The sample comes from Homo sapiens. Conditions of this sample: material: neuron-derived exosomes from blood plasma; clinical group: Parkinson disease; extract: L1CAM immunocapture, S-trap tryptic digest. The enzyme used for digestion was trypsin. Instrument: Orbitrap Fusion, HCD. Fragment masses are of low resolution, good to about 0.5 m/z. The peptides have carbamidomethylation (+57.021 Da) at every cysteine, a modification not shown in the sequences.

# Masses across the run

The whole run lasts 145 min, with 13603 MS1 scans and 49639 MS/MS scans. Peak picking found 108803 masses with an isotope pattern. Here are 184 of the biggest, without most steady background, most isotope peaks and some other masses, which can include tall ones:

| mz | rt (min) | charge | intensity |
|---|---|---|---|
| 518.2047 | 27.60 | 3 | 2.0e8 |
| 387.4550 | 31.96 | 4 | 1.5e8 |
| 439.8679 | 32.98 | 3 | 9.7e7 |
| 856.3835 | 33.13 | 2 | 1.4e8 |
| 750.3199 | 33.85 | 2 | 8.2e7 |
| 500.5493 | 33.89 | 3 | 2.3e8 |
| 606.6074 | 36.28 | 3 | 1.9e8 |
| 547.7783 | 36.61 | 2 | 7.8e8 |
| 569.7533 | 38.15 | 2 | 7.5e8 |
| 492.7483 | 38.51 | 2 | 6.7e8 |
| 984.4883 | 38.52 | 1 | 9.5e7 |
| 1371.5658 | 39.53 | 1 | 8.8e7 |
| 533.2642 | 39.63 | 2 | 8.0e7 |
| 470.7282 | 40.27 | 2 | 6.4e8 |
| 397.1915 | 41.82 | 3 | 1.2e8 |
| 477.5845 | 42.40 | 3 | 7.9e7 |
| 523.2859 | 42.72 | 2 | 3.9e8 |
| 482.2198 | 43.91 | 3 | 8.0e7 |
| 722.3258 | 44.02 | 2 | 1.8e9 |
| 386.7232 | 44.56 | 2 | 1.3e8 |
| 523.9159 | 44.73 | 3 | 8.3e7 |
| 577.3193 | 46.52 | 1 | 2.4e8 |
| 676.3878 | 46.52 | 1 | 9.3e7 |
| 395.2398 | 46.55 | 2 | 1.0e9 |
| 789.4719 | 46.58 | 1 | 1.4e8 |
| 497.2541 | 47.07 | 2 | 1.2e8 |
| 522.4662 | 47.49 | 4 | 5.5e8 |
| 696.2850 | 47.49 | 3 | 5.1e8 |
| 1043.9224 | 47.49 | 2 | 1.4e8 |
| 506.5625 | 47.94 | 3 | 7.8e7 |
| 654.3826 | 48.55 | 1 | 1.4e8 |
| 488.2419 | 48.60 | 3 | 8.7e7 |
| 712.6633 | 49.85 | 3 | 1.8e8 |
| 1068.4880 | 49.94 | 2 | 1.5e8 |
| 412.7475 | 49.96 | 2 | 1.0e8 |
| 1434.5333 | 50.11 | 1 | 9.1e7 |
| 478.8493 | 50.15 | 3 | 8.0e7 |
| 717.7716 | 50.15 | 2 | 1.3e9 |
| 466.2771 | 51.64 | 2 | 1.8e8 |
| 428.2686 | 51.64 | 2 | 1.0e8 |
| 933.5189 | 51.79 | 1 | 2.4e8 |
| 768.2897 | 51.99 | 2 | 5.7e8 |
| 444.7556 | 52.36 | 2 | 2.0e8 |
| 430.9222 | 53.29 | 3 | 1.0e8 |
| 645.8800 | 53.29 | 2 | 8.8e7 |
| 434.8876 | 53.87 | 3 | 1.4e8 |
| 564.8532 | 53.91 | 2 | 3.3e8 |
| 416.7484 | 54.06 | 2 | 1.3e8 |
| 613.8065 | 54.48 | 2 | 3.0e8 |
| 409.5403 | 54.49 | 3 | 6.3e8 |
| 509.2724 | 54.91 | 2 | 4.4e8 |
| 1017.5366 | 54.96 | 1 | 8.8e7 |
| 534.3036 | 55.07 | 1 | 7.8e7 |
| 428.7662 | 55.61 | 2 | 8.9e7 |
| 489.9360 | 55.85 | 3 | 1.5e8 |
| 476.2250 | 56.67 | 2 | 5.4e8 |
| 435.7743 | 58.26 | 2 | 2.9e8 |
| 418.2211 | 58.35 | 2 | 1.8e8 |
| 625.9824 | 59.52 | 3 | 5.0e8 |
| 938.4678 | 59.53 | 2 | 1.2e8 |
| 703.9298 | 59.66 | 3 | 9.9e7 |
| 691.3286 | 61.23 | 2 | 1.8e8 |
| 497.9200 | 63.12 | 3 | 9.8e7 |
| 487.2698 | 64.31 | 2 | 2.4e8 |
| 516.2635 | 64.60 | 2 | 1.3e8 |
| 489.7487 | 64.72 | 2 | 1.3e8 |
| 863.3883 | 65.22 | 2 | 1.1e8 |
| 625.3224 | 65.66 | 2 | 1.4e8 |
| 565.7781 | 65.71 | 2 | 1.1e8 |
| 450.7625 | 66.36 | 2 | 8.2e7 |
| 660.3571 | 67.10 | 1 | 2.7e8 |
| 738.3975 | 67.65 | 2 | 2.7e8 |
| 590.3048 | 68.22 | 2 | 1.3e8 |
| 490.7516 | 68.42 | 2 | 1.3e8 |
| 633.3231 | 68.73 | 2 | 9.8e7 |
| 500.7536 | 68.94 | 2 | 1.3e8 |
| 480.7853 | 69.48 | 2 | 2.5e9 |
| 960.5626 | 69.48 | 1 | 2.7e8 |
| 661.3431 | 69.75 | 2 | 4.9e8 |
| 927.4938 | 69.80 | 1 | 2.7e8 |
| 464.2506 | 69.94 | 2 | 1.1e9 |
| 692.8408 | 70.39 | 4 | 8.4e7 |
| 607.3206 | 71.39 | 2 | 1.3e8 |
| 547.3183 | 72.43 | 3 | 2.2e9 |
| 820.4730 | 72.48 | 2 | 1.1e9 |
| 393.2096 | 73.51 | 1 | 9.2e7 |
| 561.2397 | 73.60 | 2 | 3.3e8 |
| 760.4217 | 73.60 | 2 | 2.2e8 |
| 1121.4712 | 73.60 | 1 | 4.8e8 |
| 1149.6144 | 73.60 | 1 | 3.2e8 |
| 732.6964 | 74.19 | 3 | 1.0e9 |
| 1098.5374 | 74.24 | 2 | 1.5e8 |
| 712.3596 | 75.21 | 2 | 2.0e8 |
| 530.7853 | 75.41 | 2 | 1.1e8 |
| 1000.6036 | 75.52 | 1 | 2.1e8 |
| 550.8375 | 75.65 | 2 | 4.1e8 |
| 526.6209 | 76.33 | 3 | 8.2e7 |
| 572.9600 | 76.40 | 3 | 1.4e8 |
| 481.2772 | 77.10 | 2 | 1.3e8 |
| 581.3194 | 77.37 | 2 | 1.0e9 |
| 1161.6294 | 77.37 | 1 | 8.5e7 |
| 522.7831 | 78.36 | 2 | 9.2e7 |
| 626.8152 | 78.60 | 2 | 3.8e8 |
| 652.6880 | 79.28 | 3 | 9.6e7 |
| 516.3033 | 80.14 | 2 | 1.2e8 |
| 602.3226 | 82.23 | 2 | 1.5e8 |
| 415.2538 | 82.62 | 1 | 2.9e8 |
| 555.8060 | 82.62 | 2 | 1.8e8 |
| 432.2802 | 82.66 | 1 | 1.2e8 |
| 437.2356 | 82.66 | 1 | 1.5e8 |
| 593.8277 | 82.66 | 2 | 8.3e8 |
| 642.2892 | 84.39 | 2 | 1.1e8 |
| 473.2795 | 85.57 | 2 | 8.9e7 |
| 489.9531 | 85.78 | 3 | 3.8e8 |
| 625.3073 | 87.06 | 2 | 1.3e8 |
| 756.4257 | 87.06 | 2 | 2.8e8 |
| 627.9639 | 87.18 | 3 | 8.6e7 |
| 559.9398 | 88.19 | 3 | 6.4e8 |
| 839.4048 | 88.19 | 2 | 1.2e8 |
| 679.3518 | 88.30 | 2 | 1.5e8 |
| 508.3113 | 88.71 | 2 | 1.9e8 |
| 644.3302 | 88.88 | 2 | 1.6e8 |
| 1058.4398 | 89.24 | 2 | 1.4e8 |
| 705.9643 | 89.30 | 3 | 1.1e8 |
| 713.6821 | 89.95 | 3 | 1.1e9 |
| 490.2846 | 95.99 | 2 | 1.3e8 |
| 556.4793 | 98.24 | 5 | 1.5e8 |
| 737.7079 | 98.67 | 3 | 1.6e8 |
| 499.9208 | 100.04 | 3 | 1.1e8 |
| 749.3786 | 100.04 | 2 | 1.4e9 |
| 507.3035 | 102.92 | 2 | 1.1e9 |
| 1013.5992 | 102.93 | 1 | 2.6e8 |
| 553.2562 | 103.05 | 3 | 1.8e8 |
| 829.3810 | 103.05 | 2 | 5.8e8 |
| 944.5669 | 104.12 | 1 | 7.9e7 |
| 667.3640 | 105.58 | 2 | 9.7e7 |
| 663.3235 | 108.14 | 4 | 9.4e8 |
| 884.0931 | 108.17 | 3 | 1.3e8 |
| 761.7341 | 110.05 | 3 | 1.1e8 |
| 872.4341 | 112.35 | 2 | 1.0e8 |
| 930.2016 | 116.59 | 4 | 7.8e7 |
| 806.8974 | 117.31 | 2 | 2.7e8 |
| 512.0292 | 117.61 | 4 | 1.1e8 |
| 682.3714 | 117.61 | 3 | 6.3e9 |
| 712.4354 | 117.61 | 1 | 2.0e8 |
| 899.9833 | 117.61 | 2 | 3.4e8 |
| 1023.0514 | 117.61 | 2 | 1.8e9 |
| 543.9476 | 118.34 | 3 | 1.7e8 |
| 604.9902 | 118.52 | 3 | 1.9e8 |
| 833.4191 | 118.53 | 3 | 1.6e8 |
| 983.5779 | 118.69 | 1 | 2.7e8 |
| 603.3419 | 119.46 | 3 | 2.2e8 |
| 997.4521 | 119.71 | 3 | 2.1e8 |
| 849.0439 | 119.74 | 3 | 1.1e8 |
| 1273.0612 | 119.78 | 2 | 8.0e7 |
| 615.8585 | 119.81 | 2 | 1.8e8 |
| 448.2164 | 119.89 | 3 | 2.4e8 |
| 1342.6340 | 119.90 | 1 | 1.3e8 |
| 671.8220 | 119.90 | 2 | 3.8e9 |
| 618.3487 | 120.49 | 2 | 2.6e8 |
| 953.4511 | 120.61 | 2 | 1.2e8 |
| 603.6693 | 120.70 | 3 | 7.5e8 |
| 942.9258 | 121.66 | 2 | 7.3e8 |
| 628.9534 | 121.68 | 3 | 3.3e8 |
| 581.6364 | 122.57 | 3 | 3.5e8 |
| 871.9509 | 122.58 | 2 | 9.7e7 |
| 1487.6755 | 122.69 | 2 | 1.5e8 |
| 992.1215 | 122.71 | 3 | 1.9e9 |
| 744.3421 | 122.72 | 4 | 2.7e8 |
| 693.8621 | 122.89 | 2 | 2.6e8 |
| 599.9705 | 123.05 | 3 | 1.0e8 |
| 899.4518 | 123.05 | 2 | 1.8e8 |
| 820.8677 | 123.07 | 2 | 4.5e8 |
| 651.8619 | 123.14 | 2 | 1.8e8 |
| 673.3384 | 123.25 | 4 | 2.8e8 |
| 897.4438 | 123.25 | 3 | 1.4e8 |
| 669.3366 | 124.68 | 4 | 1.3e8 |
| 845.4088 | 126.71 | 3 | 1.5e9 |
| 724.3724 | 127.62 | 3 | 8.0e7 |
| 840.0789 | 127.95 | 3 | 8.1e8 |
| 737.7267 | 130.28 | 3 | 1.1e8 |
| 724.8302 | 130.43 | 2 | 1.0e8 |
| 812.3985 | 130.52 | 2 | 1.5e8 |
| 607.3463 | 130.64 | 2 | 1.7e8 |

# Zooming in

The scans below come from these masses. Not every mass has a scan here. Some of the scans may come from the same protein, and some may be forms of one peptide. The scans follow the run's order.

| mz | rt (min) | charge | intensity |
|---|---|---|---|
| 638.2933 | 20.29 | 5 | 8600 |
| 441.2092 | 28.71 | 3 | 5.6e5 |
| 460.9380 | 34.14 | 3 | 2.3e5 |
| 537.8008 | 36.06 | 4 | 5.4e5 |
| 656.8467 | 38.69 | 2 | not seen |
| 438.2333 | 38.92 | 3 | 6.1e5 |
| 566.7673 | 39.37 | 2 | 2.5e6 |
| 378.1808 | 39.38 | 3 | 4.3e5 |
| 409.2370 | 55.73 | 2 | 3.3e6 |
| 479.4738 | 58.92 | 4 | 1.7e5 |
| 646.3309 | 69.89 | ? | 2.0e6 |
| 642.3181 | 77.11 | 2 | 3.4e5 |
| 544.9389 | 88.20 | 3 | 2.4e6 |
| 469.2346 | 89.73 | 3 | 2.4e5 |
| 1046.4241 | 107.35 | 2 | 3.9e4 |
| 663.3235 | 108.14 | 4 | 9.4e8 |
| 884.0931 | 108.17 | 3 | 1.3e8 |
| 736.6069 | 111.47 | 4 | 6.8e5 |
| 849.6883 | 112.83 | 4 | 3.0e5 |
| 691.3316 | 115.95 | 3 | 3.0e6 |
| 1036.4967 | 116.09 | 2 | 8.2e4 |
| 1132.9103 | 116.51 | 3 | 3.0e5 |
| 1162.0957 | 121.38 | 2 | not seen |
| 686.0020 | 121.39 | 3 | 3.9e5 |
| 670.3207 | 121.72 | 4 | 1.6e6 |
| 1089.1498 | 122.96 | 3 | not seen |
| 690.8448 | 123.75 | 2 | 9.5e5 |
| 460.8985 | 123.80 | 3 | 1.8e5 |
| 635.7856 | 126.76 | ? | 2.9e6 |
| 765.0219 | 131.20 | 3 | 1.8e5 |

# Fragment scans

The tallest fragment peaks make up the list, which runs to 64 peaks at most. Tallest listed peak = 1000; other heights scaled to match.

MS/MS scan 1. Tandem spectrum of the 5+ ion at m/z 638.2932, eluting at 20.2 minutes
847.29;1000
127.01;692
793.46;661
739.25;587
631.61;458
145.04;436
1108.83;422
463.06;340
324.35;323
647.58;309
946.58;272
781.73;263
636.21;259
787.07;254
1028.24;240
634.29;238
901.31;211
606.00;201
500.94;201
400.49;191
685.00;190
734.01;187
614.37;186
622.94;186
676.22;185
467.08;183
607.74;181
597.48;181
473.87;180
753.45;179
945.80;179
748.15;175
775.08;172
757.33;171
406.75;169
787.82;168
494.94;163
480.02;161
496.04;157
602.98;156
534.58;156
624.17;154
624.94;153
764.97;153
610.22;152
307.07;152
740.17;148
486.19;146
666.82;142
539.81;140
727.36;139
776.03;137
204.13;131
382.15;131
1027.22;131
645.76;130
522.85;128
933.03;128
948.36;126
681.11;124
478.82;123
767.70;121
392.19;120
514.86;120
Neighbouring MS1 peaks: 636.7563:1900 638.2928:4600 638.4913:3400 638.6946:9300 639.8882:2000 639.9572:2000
Hits: unidentified

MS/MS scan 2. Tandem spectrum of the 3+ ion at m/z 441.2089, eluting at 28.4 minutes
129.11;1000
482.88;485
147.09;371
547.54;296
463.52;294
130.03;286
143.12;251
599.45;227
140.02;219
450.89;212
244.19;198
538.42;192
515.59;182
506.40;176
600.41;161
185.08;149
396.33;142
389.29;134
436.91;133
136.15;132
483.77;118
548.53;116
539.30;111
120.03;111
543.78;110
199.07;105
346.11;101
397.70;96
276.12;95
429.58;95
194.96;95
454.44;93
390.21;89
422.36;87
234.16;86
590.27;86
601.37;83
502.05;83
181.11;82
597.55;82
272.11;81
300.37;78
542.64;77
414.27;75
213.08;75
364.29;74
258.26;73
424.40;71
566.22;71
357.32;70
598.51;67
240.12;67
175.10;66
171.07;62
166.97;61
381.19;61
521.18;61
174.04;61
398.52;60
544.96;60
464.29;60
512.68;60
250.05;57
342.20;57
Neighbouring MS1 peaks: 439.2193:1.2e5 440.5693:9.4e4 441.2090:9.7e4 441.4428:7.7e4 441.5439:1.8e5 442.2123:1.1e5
Hits:
1. KERQDADGQM[Oxidation]K, 45%
2. none of these, 55%
Source protein: Rho-associated protein kinase 2 (ROCK2, O75116), if the peptide is right
Assigned peaks: {"y1-H2O": 129.11, "y1": 147.09, "b2": 258.26, "b3": 414.27, "b7^2 or y3": 422.36, "b8^2": 450.89, "y10^2": 597.55}

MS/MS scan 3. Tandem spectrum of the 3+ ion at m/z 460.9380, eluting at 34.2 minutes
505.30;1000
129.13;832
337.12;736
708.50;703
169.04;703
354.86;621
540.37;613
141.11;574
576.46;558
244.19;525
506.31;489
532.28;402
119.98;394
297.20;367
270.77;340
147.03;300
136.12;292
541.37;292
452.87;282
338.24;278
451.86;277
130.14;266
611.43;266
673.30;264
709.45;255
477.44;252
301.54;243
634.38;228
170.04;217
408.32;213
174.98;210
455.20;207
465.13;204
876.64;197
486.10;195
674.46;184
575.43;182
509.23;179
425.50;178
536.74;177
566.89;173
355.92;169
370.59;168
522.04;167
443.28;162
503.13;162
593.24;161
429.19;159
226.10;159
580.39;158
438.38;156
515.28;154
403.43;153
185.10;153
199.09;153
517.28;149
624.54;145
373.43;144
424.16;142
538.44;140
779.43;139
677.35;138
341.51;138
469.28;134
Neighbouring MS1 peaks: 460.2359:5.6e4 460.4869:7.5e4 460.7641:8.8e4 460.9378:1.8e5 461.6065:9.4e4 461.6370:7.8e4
Hits:
1. PAPAPAPAPAPAKPK, 99%
Source protein: Myosin light chain 1/3, skeletal muscle isoform (MYL1, P05976)
Assigned peaks: {"y1-H2O": 129.13, "a2": 141.11, "y1": 147.03, "b2": 169.04, "y2": 244.19, "y5^2": 270.77, "b4 or b8^2": 337.12, "y7^2": 354.86, "y4": 443.28, "p-H2O^3": 455.20, "b6 or b12^2": 505.30, "y5": 540.37, "y5 iso1": 541.37, "y6": 611.43, "b8": 673.30, "y7": 708.50, "y7 iso1": 709.45, "y8": 779.43, "y9": 876.64}

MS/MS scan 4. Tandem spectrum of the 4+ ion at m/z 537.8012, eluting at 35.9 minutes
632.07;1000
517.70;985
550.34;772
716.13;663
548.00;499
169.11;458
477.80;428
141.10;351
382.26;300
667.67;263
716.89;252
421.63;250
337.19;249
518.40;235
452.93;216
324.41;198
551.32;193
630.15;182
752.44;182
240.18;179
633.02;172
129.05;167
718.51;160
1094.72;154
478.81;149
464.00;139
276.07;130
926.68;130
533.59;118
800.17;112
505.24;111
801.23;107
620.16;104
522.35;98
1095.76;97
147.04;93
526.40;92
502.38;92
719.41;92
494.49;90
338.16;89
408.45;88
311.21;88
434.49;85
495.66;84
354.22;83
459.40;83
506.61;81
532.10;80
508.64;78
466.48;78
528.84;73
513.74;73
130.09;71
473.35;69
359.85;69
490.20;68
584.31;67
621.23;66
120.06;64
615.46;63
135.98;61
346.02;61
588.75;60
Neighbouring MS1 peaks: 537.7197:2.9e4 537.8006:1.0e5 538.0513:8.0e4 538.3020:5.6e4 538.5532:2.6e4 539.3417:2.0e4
Hits:
1. AAAPAPAPAPAPAPAPAKPKEEK, 99%
Source protein: Myosin light chain 1/3, skeletal muscle isoform (MYL1, P05976)
Assigned peaks: {"y1-H2O": 129.05, "y1": 147.04, "y2": 276.07, "b4": 311.21, "a5": 354.22, "b9^2": 359.85, "b5": 382.26, "y8^2": 464.00, "y14^3": 477.80, "a7": 522.35, "y10^2": 548.00, "b7": 550.34, "b7 iso1": 551.32, "y5": 630.15, "y12^2": 632.07, "y13^2": 667.67, "y14^2": 716.13, "b9": 718.51, "b9 iso1": 719.41, "y8": 926.68, "y10": 1094.72, "y10 iso1": 1095.76}

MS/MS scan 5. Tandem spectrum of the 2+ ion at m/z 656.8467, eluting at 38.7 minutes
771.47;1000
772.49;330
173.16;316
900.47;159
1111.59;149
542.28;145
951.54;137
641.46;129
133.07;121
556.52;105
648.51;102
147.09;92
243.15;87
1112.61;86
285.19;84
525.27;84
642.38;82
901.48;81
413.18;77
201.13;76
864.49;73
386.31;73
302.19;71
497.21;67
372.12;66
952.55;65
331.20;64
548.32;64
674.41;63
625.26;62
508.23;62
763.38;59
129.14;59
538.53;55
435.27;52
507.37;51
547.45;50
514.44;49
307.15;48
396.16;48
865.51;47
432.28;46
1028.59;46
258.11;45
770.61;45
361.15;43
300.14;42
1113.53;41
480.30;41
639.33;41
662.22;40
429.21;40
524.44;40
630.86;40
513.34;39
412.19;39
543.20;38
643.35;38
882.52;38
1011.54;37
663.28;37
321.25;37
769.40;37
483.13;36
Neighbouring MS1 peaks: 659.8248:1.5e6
Hits:
1. LGNQEPGGQTALK, 99%
Source protein: Alpha-2-antiplasmin (SERPINF2, P08697)
Assigned peaks: {"y1-H2O": 129.14, "y1": 147.09, "y2-NH3": 243.15, "b3": 285.19, "y3": 331.20, "y8^2": 386.31, "b4-NH3": 396.16, "b4": 413.18, "y4": 432.28, "b5-NH3": 525.27, "b5": 542.28, "b5 iso1": 543.20, "b6": 639.33, "y7": 674.41, "y8": 771.47, "y8 iso1": 772.49, "b9-NH3": 864.49, "b9-NH3 iso1": 865.51, "y9-H2O": 882.52, "y9": 900.47, "y9 iso1": 901.48, "y10-NH3": 1011.54, "y10": 1028.59}

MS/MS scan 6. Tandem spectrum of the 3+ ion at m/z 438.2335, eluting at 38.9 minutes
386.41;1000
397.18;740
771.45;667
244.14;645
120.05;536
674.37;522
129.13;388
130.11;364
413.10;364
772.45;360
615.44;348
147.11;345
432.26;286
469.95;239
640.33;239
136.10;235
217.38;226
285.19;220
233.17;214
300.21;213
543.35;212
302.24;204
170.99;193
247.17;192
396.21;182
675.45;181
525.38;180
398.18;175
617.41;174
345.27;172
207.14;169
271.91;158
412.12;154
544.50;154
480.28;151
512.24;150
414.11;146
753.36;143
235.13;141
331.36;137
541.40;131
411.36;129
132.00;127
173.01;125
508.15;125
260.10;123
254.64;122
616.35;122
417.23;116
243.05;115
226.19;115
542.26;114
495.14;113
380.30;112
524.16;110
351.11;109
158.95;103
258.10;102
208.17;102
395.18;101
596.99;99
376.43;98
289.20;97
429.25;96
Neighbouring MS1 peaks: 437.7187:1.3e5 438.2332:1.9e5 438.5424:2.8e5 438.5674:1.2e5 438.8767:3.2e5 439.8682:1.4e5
The same neutral mass as scan 5, in a different charge state and at about the same time. The peaks in common include that scan's b3, b4, y1, y3, y4, y7, y8 and y8^2.
Hits:
1. LGNQEPGGQTALK, 99%
Source protein: Alpha-2-antiplasmin (SERPINF2, P08697)
Assigned peaks: {"y1-H2O": 129.13, "y1": 147.11, "y2": 260.10, "b3": 285.19, "y3": 331.36, "y8^2": 386.41, "b4-H2O": 395.18, "b4-NH3": 396.21, "b4": 413.10, "y4": 432.26, "y5-NH3": 543.35, "y6": 617.41, "y7": 674.37, "y7 iso1": 675.45, "b8": 753.36, "y8": 771.45, "y8 iso1": 772.45}

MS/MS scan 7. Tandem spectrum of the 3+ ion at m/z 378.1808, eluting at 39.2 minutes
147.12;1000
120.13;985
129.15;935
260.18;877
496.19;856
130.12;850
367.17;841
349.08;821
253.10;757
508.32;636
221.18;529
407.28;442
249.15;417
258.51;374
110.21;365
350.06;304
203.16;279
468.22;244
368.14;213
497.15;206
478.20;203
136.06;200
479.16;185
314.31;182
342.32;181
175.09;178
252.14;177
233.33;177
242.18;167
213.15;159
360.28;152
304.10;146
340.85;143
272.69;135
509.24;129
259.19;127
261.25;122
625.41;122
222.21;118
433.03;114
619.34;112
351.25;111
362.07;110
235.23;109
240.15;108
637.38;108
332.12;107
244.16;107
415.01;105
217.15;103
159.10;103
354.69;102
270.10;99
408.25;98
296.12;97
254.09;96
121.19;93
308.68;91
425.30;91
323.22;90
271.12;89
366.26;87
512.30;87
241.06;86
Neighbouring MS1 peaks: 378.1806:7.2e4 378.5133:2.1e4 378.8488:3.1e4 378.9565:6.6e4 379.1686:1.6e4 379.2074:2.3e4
Hits:
1. HDNEETFLK, 99%
Source protein: Albumin (ALB, P02768)
Assigned peaks: {"immonium H": 110.21, "immonium F": 120.13, "y1-H2O": 129.15, "y1": 147.12, "y2-H2O": 242.18, "b2": 253.10, "y2": 260.18, "b3-H2O": 349.08, "b3": 367.17, "b3 iso1": 368.14, "y3": 407.28, "y3 iso1": 408.25, "b4-H2O": 478.20, "b4": 496.19, "b4 iso1": 497.15, "y4": 508.32, "y4 iso1": 509.24, "y5": 637.38}

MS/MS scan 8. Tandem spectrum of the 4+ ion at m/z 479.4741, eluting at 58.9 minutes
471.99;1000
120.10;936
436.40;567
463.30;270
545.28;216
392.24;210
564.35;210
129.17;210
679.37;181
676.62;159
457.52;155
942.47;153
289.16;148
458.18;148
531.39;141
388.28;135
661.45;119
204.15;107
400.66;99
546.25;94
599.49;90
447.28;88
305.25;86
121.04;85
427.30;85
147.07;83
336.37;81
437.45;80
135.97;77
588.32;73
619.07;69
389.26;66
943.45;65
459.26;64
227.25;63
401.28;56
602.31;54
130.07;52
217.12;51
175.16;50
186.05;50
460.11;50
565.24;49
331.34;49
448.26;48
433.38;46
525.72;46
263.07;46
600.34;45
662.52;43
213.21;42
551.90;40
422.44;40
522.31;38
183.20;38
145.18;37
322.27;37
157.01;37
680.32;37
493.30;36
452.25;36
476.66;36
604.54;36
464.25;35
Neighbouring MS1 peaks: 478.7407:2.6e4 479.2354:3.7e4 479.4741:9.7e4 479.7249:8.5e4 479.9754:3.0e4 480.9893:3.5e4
Hits:
1. [Formyl]-HRHPDEAAFFDTASTGK, 80%
2. none of these, 20%
Source protein: Fibrinogen alpha chain (FGA, P02671), if the peptide is right
Assigned peaks: {"immonium F": 120.10, "y1-H2O": 129.17, "y1": 147.07, "y2": 204.15, "y3": 305.25, "b2": 322.27, "b5^2": 336.37, "y4": 392.24, "b6^2": 400.66, "b7^2": 436.40, "y5": 463.30, "y5 iso1": 464.25, "b8^2": 471.99, "b9^2": 545.28, "y6": 564.35, "y6 iso1": 565.24, "b10^2": 619.07, "y7-H2O": 661.45, "y7-H2O iso1": 662.52, "b11^2": 676.62, "y7": 679.37, "b8": 942.47, "b8 iso1": 943.45}

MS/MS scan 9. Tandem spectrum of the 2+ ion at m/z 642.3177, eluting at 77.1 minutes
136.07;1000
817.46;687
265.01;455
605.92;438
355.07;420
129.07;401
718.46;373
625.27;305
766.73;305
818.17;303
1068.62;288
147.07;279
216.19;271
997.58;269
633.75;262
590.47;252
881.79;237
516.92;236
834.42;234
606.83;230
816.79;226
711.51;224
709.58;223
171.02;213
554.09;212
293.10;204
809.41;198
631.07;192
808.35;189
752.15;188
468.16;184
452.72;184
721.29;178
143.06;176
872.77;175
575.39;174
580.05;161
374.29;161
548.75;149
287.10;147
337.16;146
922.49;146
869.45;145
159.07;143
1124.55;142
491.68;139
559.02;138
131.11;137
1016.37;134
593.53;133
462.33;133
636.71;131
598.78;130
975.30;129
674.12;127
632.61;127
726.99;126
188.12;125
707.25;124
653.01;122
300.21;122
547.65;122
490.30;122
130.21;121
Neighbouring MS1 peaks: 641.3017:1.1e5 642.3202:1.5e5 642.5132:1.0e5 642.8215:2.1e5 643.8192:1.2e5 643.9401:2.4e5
Hits:
1. NTAYLQMN[Deamidated]SLK, 85%
2. none of these, 15%
Source protein: Immunoglobulin heavy variable 3-73 (IGHV3-73, A0A0B4J1V6)
Assigned peaks: {"y1-H2O": 129.07, "immonium Y": 136.07, "y1": 147.07, "a2": 188.12, "b2": 216.19, "b3": 287.10, "y4": 462.33, "y5-H2O": 575.39, "y6": 721.29, "y7-NH3": 817.46, "y7": 834.42, "y8": 997.58, "y9": 1068.62}

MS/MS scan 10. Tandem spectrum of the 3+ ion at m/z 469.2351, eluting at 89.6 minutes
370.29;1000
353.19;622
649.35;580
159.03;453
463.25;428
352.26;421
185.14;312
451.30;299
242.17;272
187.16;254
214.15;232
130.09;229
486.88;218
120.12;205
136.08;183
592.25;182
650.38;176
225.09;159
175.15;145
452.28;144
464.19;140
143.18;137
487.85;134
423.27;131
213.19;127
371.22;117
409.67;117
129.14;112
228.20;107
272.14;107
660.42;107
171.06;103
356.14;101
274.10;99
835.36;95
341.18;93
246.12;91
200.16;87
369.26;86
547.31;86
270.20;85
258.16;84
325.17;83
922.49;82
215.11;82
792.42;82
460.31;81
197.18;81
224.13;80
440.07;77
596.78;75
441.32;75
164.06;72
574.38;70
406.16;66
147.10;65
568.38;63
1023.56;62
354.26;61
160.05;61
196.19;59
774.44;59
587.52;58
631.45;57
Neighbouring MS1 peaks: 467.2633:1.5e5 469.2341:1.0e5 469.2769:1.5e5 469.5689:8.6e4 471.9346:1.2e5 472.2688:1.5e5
Hits:
1. LVGITSWGEGCAR, 99%
Source protein: Plasma kallikrein (KLKB1, P03952)
Assigned peaks: {"immonium W": 159.03, "y1": 175.15, "a2": 185.14, "b2-NH3": 196.19, "b2": 213.19, "y2-H2O": 228.20, "a3": 242.17, "y2": 246.12, "b3": 270.20, "y6^2": 325.17, "b7-H2O^2": 370.29, "y3": 406.16, "y4": 463.25, "y4 iso1": 464.19, "y5-H2O": 574.38, "y5": 592.25, "y6": 649.35, "y6 iso1": 650.38, "y7": 835.36, "y8": 922.49, "y9": 1023.56}

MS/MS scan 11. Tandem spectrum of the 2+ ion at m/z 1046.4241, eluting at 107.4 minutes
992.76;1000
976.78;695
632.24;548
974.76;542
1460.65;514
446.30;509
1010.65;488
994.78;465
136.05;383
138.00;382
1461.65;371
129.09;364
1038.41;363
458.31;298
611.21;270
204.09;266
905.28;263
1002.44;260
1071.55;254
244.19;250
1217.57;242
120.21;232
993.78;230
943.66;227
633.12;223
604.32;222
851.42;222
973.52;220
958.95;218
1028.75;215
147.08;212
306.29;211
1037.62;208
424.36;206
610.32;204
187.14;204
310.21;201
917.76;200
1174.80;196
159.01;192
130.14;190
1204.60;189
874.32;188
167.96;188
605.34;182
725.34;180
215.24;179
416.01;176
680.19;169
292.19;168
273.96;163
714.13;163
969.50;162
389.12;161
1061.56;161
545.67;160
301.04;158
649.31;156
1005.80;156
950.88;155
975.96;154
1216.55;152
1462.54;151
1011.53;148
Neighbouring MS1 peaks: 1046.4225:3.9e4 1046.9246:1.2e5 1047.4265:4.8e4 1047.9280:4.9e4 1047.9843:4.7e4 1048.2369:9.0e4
Hits:
1. KDSDWPFCSDEDWNYK, 99%
Source protein: Fibrinogen alpha chain (FGA, P02671)
Assigned peaks: {"immonium F": 120.21, "y1-H2O": 129.09, "immonium Y": 136.05, "y1": 147.08, "immonium W": 159.01, "b2": 244.19, "y2-H2O": 292.19, "y2": 310.21, "y3": 424.36, "b4": 446.30, "a5": 604.32, "y4": 610.32, "b5": 632.24, "b5 iso1": 633.12, "y5": 725.34, "y7": 969.50, "b15^2 or y15-H2O^2": 973.52, "p-H2O^2": 1037.62, "y9": 1216.55, "y11": 1460.65, "y11 iso1": 1461.65}

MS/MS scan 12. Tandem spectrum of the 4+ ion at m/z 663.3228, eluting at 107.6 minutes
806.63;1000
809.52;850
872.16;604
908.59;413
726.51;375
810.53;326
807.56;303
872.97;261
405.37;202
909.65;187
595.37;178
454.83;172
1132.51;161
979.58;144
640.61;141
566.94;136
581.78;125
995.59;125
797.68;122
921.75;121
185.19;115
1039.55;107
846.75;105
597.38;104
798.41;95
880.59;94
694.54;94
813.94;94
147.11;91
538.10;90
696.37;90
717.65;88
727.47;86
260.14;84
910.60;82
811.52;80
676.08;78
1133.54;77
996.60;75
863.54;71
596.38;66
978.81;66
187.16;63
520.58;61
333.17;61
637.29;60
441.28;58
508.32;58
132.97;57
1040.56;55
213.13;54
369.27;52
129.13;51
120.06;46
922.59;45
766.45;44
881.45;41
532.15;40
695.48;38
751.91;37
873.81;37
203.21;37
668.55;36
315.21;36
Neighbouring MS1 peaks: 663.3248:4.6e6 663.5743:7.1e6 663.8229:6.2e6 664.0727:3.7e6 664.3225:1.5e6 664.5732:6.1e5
Against scan 7, the neutral mass is about 1517.74 Da heavier. The peaks in common include scan 7's y1, y2, y4 and y5.
Hits:
1. LVRPEVDVMCTAFHDNEETFLK, 99%
Source protein: Albumin (ALB, P02768)
Assigned peaks: {"immonium F": 120.06, "y1-H2O": 129.13, "y1": 147.11, "a2 or b3^2": 185.19, "b2": 213.13, "y2": 260.14, "b3": 369.27, "b7^2": 405.37, "b8^2": 454.83, "y4": 508.32, "y13^3": 538.10, "y9^2": 566.94, "y14^3": 581.78, "b5": 595.37, "b5 iso1": 596.38, "y5": 637.29, "y10^2": 640.61, "y11^2": 676.08, "b6": 694.54, "b6 iso1": 695.48, "y12^2": 726.51, "y6": 766.45, "y13^2": 806.63, "b7": 809.52, "b7 iso1": 810.53, "y21^3": 846.75, "y14^2": 872.16, "y7 or a8": 880.59, "b8": 908.59, "b8 iso1": 909.65, "y15^2": 921.75, "y8": 995.59, "y8 iso1": 996.60, "b9": 1039.55, "b9 iso1": 1040.56, "y9": 1132.51, "y9 iso1": 1133.54}

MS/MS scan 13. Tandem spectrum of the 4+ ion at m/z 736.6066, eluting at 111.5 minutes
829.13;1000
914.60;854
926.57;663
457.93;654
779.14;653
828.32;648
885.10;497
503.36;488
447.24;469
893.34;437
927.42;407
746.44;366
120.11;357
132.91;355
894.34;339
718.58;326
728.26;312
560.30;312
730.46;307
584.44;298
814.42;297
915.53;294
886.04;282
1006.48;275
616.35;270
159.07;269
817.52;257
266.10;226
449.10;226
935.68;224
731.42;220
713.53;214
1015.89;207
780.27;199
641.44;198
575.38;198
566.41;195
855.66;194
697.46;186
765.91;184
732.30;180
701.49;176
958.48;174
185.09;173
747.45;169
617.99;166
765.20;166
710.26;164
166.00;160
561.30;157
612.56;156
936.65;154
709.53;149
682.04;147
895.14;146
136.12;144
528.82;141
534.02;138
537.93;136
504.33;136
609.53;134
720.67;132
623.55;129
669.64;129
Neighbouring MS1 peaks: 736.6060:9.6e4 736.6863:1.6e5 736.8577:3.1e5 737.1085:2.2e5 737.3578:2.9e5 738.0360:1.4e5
Hits:
1. AGHPFM[Oxidation]WN[Deamidated]QHLGYVLTCPSNLGTGLR, 80%
2. AGHPFM[Oxidation]WNQ[Deamidated]HLGYVLTCPSNLGTGLR, 10%
3. none of these, 10%
Same sequence; the site is what is uncertain.
Source protein: Creatine kinase M-type (CKM, P06732)
Assigned peaks for the first candidate: {"immonium F": 120.11, "immonium Y": 136.12, "immonium W": 159.07, "b3": 266.10, "y9^2": 457.93, "y5": 503.36, "y5 iso1": 504.33, "y10^2": 537.93, "b10^2": 612.56, "y6": 616.35, "b12^2": 697.46, "y7-NH3": 713.53, "y7": 730.46, "b13^2": 779.14, "y8": 817.52, "b14^2": 828.32, "b15^2": 885.10, "y9": 914.60, "y9 iso1": 915.53, "b16-H2O^2": 926.57, "b16^2": 935.68, "b8": 958.48, "b17^2": 1015.89}

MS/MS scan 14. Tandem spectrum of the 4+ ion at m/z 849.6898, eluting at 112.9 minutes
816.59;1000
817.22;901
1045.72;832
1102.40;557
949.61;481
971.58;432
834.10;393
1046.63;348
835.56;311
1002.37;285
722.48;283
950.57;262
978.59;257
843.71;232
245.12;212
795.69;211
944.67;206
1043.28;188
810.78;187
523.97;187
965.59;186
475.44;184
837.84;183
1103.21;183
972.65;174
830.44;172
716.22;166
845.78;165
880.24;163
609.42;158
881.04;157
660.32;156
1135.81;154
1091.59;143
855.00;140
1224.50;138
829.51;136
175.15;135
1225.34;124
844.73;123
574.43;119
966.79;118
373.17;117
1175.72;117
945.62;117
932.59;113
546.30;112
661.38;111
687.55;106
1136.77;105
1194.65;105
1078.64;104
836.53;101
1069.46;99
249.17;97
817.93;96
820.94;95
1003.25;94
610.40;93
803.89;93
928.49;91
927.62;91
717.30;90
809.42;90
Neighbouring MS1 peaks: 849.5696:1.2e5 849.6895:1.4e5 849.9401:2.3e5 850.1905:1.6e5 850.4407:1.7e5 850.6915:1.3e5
Hits:
1. VPNQGIIINPM[Oxidation]LSDETNICNGKPVDGLTTLR, 98%
Source protein: Proteoglycan 4 (PRG4, Q92954)
Assigned peaks: {"y1": 175.15, "b6": 609.42, "y6": 660.32, "b7": 722.48, "y22^3": 816.59, "y15^2": 829.51, "b8": 835.56, "b8 iso1": 836.53, "y16^2": 880.24, "b9-NH3": 932.59, "y17^2": 944.67, "b9": 949.61, "b9 iso1": 950.57, "y9": 971.58, "y9 iso1": 972.65, "y18^2": 1002.37, "y19^2": 1045.72, "y20^2": 1102.40, "y21^2 or b11-H2O": 1175.72, "y22^2": 1224.50}

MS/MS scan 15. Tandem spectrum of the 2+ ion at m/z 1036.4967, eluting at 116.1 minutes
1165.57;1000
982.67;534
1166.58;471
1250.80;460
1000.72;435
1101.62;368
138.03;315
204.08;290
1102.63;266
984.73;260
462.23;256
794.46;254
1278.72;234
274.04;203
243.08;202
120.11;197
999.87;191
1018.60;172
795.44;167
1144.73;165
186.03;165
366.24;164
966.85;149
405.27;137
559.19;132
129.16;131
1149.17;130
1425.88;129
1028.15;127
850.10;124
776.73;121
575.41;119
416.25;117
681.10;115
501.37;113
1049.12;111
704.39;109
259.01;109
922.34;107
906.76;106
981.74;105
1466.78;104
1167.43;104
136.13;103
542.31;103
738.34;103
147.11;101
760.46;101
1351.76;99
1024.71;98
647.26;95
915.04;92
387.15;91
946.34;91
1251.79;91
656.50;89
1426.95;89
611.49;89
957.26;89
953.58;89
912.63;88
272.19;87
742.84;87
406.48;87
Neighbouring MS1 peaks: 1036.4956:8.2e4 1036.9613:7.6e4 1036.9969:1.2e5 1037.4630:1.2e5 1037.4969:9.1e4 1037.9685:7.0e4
Hits:
1. IEFEQFLPM[Oxidation]M[Oxidation]QAISNNK, 99%
Source protein: Myosin light chain 1/3, skeletal muscle isoform (MYL1, P05976)
Assigned peaks: {"immonium F": 120.11, "y1-H2O": 129.16, "y1": 147.11, "b2": 243.08, "y4": 462.23, "b4-H2O": 501.37, "y5": 575.41, "b5": 647.26, "b6": 794.46, "b6 iso1": 795.44, "y10": 1165.57, "y10 iso1": 1166.58, "y11": 1278.72, "y12": 1425.88, "y12 iso1": 1426.95}

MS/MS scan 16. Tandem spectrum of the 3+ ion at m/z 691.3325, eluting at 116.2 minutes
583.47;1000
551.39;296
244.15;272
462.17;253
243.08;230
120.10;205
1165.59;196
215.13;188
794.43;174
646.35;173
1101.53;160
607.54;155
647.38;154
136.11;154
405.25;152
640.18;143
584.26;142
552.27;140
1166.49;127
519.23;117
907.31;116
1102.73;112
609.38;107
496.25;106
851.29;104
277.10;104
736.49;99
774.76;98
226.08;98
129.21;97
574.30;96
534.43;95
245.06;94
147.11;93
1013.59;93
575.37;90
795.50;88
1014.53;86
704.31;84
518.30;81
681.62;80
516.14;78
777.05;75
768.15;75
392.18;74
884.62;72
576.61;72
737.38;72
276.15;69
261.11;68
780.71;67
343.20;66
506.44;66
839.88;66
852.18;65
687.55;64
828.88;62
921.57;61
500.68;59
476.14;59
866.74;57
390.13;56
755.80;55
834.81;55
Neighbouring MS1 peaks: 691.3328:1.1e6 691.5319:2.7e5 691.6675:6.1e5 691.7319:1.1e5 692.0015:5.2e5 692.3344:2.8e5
The same neutral mass as scan 15, at another charge and at about the same time. The peaks in common include that scan's b2, b6, y1, y4 and y10.
Hits:
1. IEFEQFLPM[Oxidation]M[Oxidation]QAISNNK, 99%
Source protein: Myosin light chain 1/3, skeletal muscle isoform (MYL1, P05976)
Assigned peaks: {"immonium F": 120.10, "y1": 147.11, "a2": 215.13, "b2": 243.08, "y2-NH3": 244.15, "y2": 261.11, "b3": 390.13, "y4": 462.17, "b4": 519.23, "y10-H2O^2": 574.30, "y10^2": 583.47, "y11^2": 640.18, "y6": 646.35, "b6": 794.43, "b6 iso1": 795.50, "b7": 907.31, "y8": 921.57, "y10": 1165.59, "y10 iso1": 1166.49}

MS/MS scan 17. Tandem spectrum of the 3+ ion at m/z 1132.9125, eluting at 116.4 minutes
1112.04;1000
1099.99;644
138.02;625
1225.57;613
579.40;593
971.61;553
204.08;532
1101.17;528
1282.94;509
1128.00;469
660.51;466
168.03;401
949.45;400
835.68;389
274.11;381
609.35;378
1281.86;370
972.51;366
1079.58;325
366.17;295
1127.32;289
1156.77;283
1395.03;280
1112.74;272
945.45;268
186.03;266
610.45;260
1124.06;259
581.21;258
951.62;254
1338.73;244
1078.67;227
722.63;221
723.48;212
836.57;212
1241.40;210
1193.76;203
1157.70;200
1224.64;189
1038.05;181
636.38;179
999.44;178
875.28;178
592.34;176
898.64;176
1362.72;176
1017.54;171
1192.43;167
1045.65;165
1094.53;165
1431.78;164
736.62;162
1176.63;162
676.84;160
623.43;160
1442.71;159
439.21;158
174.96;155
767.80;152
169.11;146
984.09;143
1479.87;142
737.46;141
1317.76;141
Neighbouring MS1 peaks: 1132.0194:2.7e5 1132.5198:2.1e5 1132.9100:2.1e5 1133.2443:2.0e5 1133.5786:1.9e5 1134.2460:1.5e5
Relative to scan 14, this peptide measures about 0.99 Da heavier. Shared peaks include that scan's b6, b7, b8, b9, y6, y9 and y22^2.
Hits:
1. VPNQGIIINPM[Oxidation]LSDETNICN[Deamidated]GKPVDGLTTLR, 70%
2. VPNQGIIINP[Oxidation]MLSDETNICN[Deamidated]GKPVDGLTTLR, 5%
3. none of these, 25%
Same sequence; the site is what is uncertain.
Source protein: Proteoglycan 4 (PRG4, Q92954), if the peptide is right
Assigned peaks for the first candidate: {"b4": 439.21, "b6-NH3": 592.34, "b6": 609.35, "y12^2": 636.38, "y6": 660.51, "b7": 722.63, "b8": 835.68, "b8 iso1": 836.57, "y17^2": 945.45, "b9": 949.45, "y9": 971.61, "y9 iso1": 972.51, "y30^3 or y10": 1099.99, "b20-H2O^2": 1112.04, "p-H2O^3": 1127.32, "y11": 1156.77, "y11 iso1": 1157.70, "b11": 1193.76, "y22^2": 1224.64, "y23^2": 1281.86, "y25^2": 1395.03, "y13": 1431.78, "y27^2": 1479.87}

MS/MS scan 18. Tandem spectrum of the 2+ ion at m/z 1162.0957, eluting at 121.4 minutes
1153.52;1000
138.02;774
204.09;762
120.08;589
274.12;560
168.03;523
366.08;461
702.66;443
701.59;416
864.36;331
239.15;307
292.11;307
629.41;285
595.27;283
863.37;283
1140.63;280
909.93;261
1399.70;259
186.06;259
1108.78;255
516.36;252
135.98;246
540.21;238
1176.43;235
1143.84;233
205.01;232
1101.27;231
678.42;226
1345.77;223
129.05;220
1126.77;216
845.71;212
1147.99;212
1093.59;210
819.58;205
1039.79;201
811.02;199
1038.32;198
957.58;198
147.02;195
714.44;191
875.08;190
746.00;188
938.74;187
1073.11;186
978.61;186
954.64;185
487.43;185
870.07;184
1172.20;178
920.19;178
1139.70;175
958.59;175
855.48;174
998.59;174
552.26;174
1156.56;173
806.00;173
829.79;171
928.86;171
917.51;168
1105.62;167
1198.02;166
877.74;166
Hits:
1. EDFLEQSEQLFGAKPVSLTGK, 90%
Source protein: Alpha-2-antiplasmin (SERPINF2, P08697)
Assigned peaks: {"immonium F": 120.08, "y1-H2O": 129.05, "y1": 147.02, "y2-H2O": 186.06, "y2": 204.09, "y7": 701.59, "y16^2": 845.71, "y17^2 or b16^2": 909.93, "y10": 957.58, "b8": 978.61, "p-H2O^2": 1153.52, "y13": 1345.77}

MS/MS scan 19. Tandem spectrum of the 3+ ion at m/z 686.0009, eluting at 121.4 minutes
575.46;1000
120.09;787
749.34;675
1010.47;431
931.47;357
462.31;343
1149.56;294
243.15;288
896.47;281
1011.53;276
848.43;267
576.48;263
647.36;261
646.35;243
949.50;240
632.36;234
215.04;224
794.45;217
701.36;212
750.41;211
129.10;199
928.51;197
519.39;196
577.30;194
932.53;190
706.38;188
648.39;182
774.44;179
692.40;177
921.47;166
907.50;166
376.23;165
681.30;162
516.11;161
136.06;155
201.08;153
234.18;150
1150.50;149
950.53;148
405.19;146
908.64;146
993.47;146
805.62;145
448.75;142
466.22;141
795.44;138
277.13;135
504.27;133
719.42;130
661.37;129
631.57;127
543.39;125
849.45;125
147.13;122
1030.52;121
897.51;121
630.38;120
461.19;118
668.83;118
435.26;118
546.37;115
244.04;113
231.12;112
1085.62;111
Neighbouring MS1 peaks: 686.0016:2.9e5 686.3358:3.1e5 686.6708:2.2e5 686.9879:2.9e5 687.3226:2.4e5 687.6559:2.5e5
Compared with scan 16, the neutral mass is about 15.99 Da lighter. Shared peaks include scan 16's b2, b4, b6, y1, y4, y6 and y8. Shifted by that mass: scan 16's y10 to 1149.56.
Hits:
1. IEFEQFLPMM[Oxidation]QAISNNK, 98%
Source protein: Myosin light chain 1/3, skeletal muscle isoform (MYL1, P05976)
Assigned peaks: {"immonium F": 120.09, "y1": 147.13, "b2": 243.15, "y4": 462.31, "b4": 519.39, "y5 or y10^2": 575.46, "b5-NH3": 630.38, "y6": 646.35, "b5": 647.36, "y7": 774.44, "b6": 794.45, "b6 iso1": 795.44, "b7 or y15^2": 907.50, "y8": 921.47, "y10": 1149.56, "y10 iso1": 1150.50}

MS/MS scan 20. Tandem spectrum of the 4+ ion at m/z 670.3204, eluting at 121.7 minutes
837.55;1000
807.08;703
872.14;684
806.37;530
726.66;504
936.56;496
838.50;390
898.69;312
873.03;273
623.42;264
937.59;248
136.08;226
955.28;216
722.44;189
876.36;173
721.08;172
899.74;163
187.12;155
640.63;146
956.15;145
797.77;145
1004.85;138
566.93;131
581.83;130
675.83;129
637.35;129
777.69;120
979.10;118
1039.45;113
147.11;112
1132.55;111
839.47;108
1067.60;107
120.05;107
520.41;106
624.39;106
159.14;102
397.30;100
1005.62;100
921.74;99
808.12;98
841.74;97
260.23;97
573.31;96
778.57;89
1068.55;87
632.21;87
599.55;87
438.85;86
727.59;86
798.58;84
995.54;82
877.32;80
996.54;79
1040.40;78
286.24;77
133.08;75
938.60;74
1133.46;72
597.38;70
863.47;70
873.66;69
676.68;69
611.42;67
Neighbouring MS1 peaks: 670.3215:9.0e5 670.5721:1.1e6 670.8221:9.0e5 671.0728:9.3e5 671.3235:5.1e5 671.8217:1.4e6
Against scan 12, the neutral mass is about 27.99 Da heavier. Recurring here: that scan's y9^2, y10^2, y11^2, y12^2, y13^2, y14^2, y14^3 and y15^2. Shifted by that mass: that scan's b3 to 397.30, b5 to 623.42, b6 to 722.44, b7 to 837.55, b8 to 936.56.
Hits:
1. [Formyl]-LVRPEVDVMCTAFHDNEETFLK, 75%
2. none of these, 25%
Source protein: Albumin (ALB, P02768), if the peptide is right
Assigned peaks: {"immonium F": 120.05, "y1": 147.11, "y2": 260.23, "b3": 397.30, "y9^2": 566.93, "y14^3": 581.83, "b5": 623.42, "b5 iso1": 624.39, "y5": 637.35, "y10^2": 640.63, "y11^2": 675.83, "b6": 722.44, "y12^2": 726.66, "y13^2": 806.37, "b7": 837.55, "b7 iso1": 838.50, "y14^2": 872.14, "y15^2": 921.74, "b8": 936.56, "b8 iso1": 937.59, "y16^2": 979.10, "y8": 995.54, "b9": 1067.60, "b9 iso1": 1068.55, "y9": 1132.55, "y9 iso1": 1133.46}

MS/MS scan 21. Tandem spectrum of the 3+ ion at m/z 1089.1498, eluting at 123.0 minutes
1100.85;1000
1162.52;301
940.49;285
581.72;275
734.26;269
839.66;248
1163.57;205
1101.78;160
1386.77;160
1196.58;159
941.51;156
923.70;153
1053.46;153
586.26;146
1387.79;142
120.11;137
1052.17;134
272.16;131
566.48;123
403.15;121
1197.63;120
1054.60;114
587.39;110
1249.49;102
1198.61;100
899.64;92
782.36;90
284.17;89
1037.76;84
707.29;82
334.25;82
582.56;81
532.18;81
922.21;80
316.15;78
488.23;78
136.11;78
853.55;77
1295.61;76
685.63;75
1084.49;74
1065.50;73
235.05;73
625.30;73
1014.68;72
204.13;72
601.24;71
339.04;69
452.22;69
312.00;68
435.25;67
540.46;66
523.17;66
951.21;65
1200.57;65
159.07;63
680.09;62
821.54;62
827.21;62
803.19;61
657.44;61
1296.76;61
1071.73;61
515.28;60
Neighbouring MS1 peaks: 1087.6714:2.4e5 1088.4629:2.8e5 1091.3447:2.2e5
Hits:
1. VYPGEQYTYMLLATEEQSPGEGDGN[Deamidated]CVTR, 50%
2. none of these, 50%
Source protein: Ceruloplasmin (CP, P00450), if the peptide is right
Assigned peaks: {"immonium Y": 136.11, "a2": 235.05, "y11^2": 581.72, "y12^2": 625.30, "b6-NH3": 657.44, "y6": 707.29, "y10": 1065.50, "b9-NH3": 1084.49, "b19^2": 1100.85, "y11": 1162.52, "y11 iso1": 1163.57, "y12": 1249.49}

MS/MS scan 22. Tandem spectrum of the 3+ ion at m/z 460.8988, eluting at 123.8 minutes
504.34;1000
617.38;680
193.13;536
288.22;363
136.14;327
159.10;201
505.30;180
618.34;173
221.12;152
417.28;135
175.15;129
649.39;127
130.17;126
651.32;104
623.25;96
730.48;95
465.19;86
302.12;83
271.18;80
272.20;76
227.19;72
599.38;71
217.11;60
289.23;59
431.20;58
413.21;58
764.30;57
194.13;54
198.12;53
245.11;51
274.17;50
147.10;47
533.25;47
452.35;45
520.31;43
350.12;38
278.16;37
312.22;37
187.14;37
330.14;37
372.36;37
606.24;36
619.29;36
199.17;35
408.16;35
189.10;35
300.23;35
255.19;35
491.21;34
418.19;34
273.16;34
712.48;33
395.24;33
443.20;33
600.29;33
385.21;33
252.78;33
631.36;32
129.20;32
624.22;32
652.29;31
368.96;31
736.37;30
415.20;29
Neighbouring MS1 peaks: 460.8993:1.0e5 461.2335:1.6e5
Hits:
1. GYEDWLLSEIR, 99%
Source protein: Alpha-actinin-3 (ACTN3, Q08043)
Assigned peaks: {"immonium Y": 136.14, "immonium W": 159.10, "y1": 175.15, "a2": 193.13, "b2": 221.12, "y2-NH3": 271.18, "y2": 288.22, "b3": 350.12, "y3": 417.28, "y3 iso1": 418.19, "b4": 465.19, "y4": 504.34, "y4 iso1": 505.30, "y5": 617.38, "y5 iso1": 618.34, "a5": 623.25, "b5": 651.32, "b5 iso1": 652.29, "y6": 730.48, "b6": 764.30}

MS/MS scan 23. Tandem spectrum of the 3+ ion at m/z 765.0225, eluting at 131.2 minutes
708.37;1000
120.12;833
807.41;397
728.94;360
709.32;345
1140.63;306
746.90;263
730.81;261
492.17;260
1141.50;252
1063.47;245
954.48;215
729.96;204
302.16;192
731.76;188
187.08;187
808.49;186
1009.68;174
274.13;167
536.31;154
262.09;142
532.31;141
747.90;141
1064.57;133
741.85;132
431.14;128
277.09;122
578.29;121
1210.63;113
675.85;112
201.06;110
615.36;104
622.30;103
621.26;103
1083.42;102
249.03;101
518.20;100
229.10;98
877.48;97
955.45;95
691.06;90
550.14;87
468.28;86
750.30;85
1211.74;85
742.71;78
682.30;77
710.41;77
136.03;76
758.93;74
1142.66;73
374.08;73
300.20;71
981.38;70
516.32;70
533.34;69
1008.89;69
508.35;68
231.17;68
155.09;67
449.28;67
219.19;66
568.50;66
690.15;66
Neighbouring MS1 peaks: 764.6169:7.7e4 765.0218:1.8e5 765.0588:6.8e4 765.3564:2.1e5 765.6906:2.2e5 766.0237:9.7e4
Hits:
1. [Formyl]-TFPGFFSPMLGEFVSETESR, 80%
2. none of these, 20%
Source protein: Fibrinogen alpha chain (FGA, P02671), if the peptide is right
Assigned peaks: {"immonium F": 120.12, "a2": 249.03, "y2": 262.09, "b2": 277.09, "b4": 431.14, "y4": 492.17, "b10-H2O^2": 568.50, "b5": 578.29, "y5": 621.26, "y6": 708.37, "y6 iso1": 709.32, "y7": 807.41, "y7 iso1": 808.49, "y8": 954.48, "y8 iso1": 955.45, "y18^2": 1008.89, "y9": 1083.42, "y10": 1140.63, "y10 iso1": 1141.50, "b11": 1210.63, "b11 iso1": 1211.74}

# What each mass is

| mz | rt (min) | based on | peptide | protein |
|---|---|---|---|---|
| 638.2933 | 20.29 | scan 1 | no label | - |
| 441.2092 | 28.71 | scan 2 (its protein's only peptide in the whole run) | KERQDADGQM[Oxidation]K (only a guess) | ROCK2, if the peptide is right (rests on one peptide) |
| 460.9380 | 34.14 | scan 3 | PAPAPAPAPAPAKPK | MYL1 |
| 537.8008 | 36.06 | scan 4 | AAAPAPAPAPAPAPAPAKPKEEK | MYL1 |
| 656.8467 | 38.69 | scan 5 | LGNQEPGGQTALK | SERPINF2 |
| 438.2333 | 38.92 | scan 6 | LGNQEPGGQTALK | SERPINF2 |
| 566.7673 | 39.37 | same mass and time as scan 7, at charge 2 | HDNEETFLK | ALB |
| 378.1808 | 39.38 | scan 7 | HDNEETFLK | ALB |
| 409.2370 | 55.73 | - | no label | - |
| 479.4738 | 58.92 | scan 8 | [Formyl]-HRHPDEAAFFDTASTGK (uncertain) | FGA, if the peptide is right |
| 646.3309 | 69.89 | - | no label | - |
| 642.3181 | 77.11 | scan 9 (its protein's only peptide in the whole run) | NTAYLQMN[Deamidated]SLK | IGHV3-73 (rests on one peptide) |
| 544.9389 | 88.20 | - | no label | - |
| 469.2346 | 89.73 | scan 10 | LVGITSWGEGCAR | KLKB1 |
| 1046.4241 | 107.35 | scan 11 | KDSDWPFCSDEDWNYK | FGA |
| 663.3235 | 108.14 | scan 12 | LVRPEVDVMCTAFHDNEETFLK | ALB |
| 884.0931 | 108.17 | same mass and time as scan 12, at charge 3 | LVRPEVDVMCTAFHDNEETFLK | ALB |
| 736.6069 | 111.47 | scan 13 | AGHPFM[Oxidation]WN[Deamidated]QHLGYVLTCPSNLGTGLR (site uncertain) | CKM |
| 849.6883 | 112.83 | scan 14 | VPNQGIIINPM[Oxidation]LSDETNICNGKPVDGLTTLR | PRG4 |
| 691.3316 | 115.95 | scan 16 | IEFEQFLPM[Oxidation]M[Oxidation]QAISNNK | MYL1 |
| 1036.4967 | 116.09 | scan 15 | IEFEQFLPM[Oxidation]M[Oxidation]QAISNNK | MYL1 |
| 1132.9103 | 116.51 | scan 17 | VPNQGIIINPM[Oxidation]LSDETNICN[Deamidated]GKPVDGLTTLR (uncertain) | PRG4, if the peptide is right |
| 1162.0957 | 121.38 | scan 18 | EDFLEQSEQLFGAKPVSLTGK | SERPINF2 |
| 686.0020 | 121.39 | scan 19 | IEFEQFLPMM[Oxidation]QAISNNK | MYL1 |
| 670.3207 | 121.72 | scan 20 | [Formyl]-LVRPEVDVMCTAFHDNEETFLK (uncertain) | ALB, if the peptide is right |
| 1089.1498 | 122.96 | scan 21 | VYPGEQYTYMLLATEEQSPGEGDGN[Deamidated]CVTR (only a guess) | CP, if the peptide is right |
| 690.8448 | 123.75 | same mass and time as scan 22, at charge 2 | GYEDWLLSEIR | ACTN3 |
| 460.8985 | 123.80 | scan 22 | GYEDWLLSEIR | ACTN3 |
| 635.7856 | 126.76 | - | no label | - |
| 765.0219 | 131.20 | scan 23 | [Formyl]-TFPGFFSPMLGEFVSETESR (uncertain) | FGA, if the peptide is right |

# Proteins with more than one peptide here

- Scans 3, 4, 15, 16 and 19: 3 peptides of Myosin light chain 1/3, skeletal muscle isoform (MYL1, P05976). These scans cover residues 15-37 and 108-124 of its 194 residues.
- Scans 5, 6 and 18: 2 peptides of Alpha-2-antiplasmin (SERPINF2, P08697). These scans cover residues 52-64 and 176-196 of its 491 residues.
- Scans 7 and 12: 2 peptides of Albumin (ALB, P02768). These scans cover residues 139-160 of its 609 residues. Scan 20 may belong here too.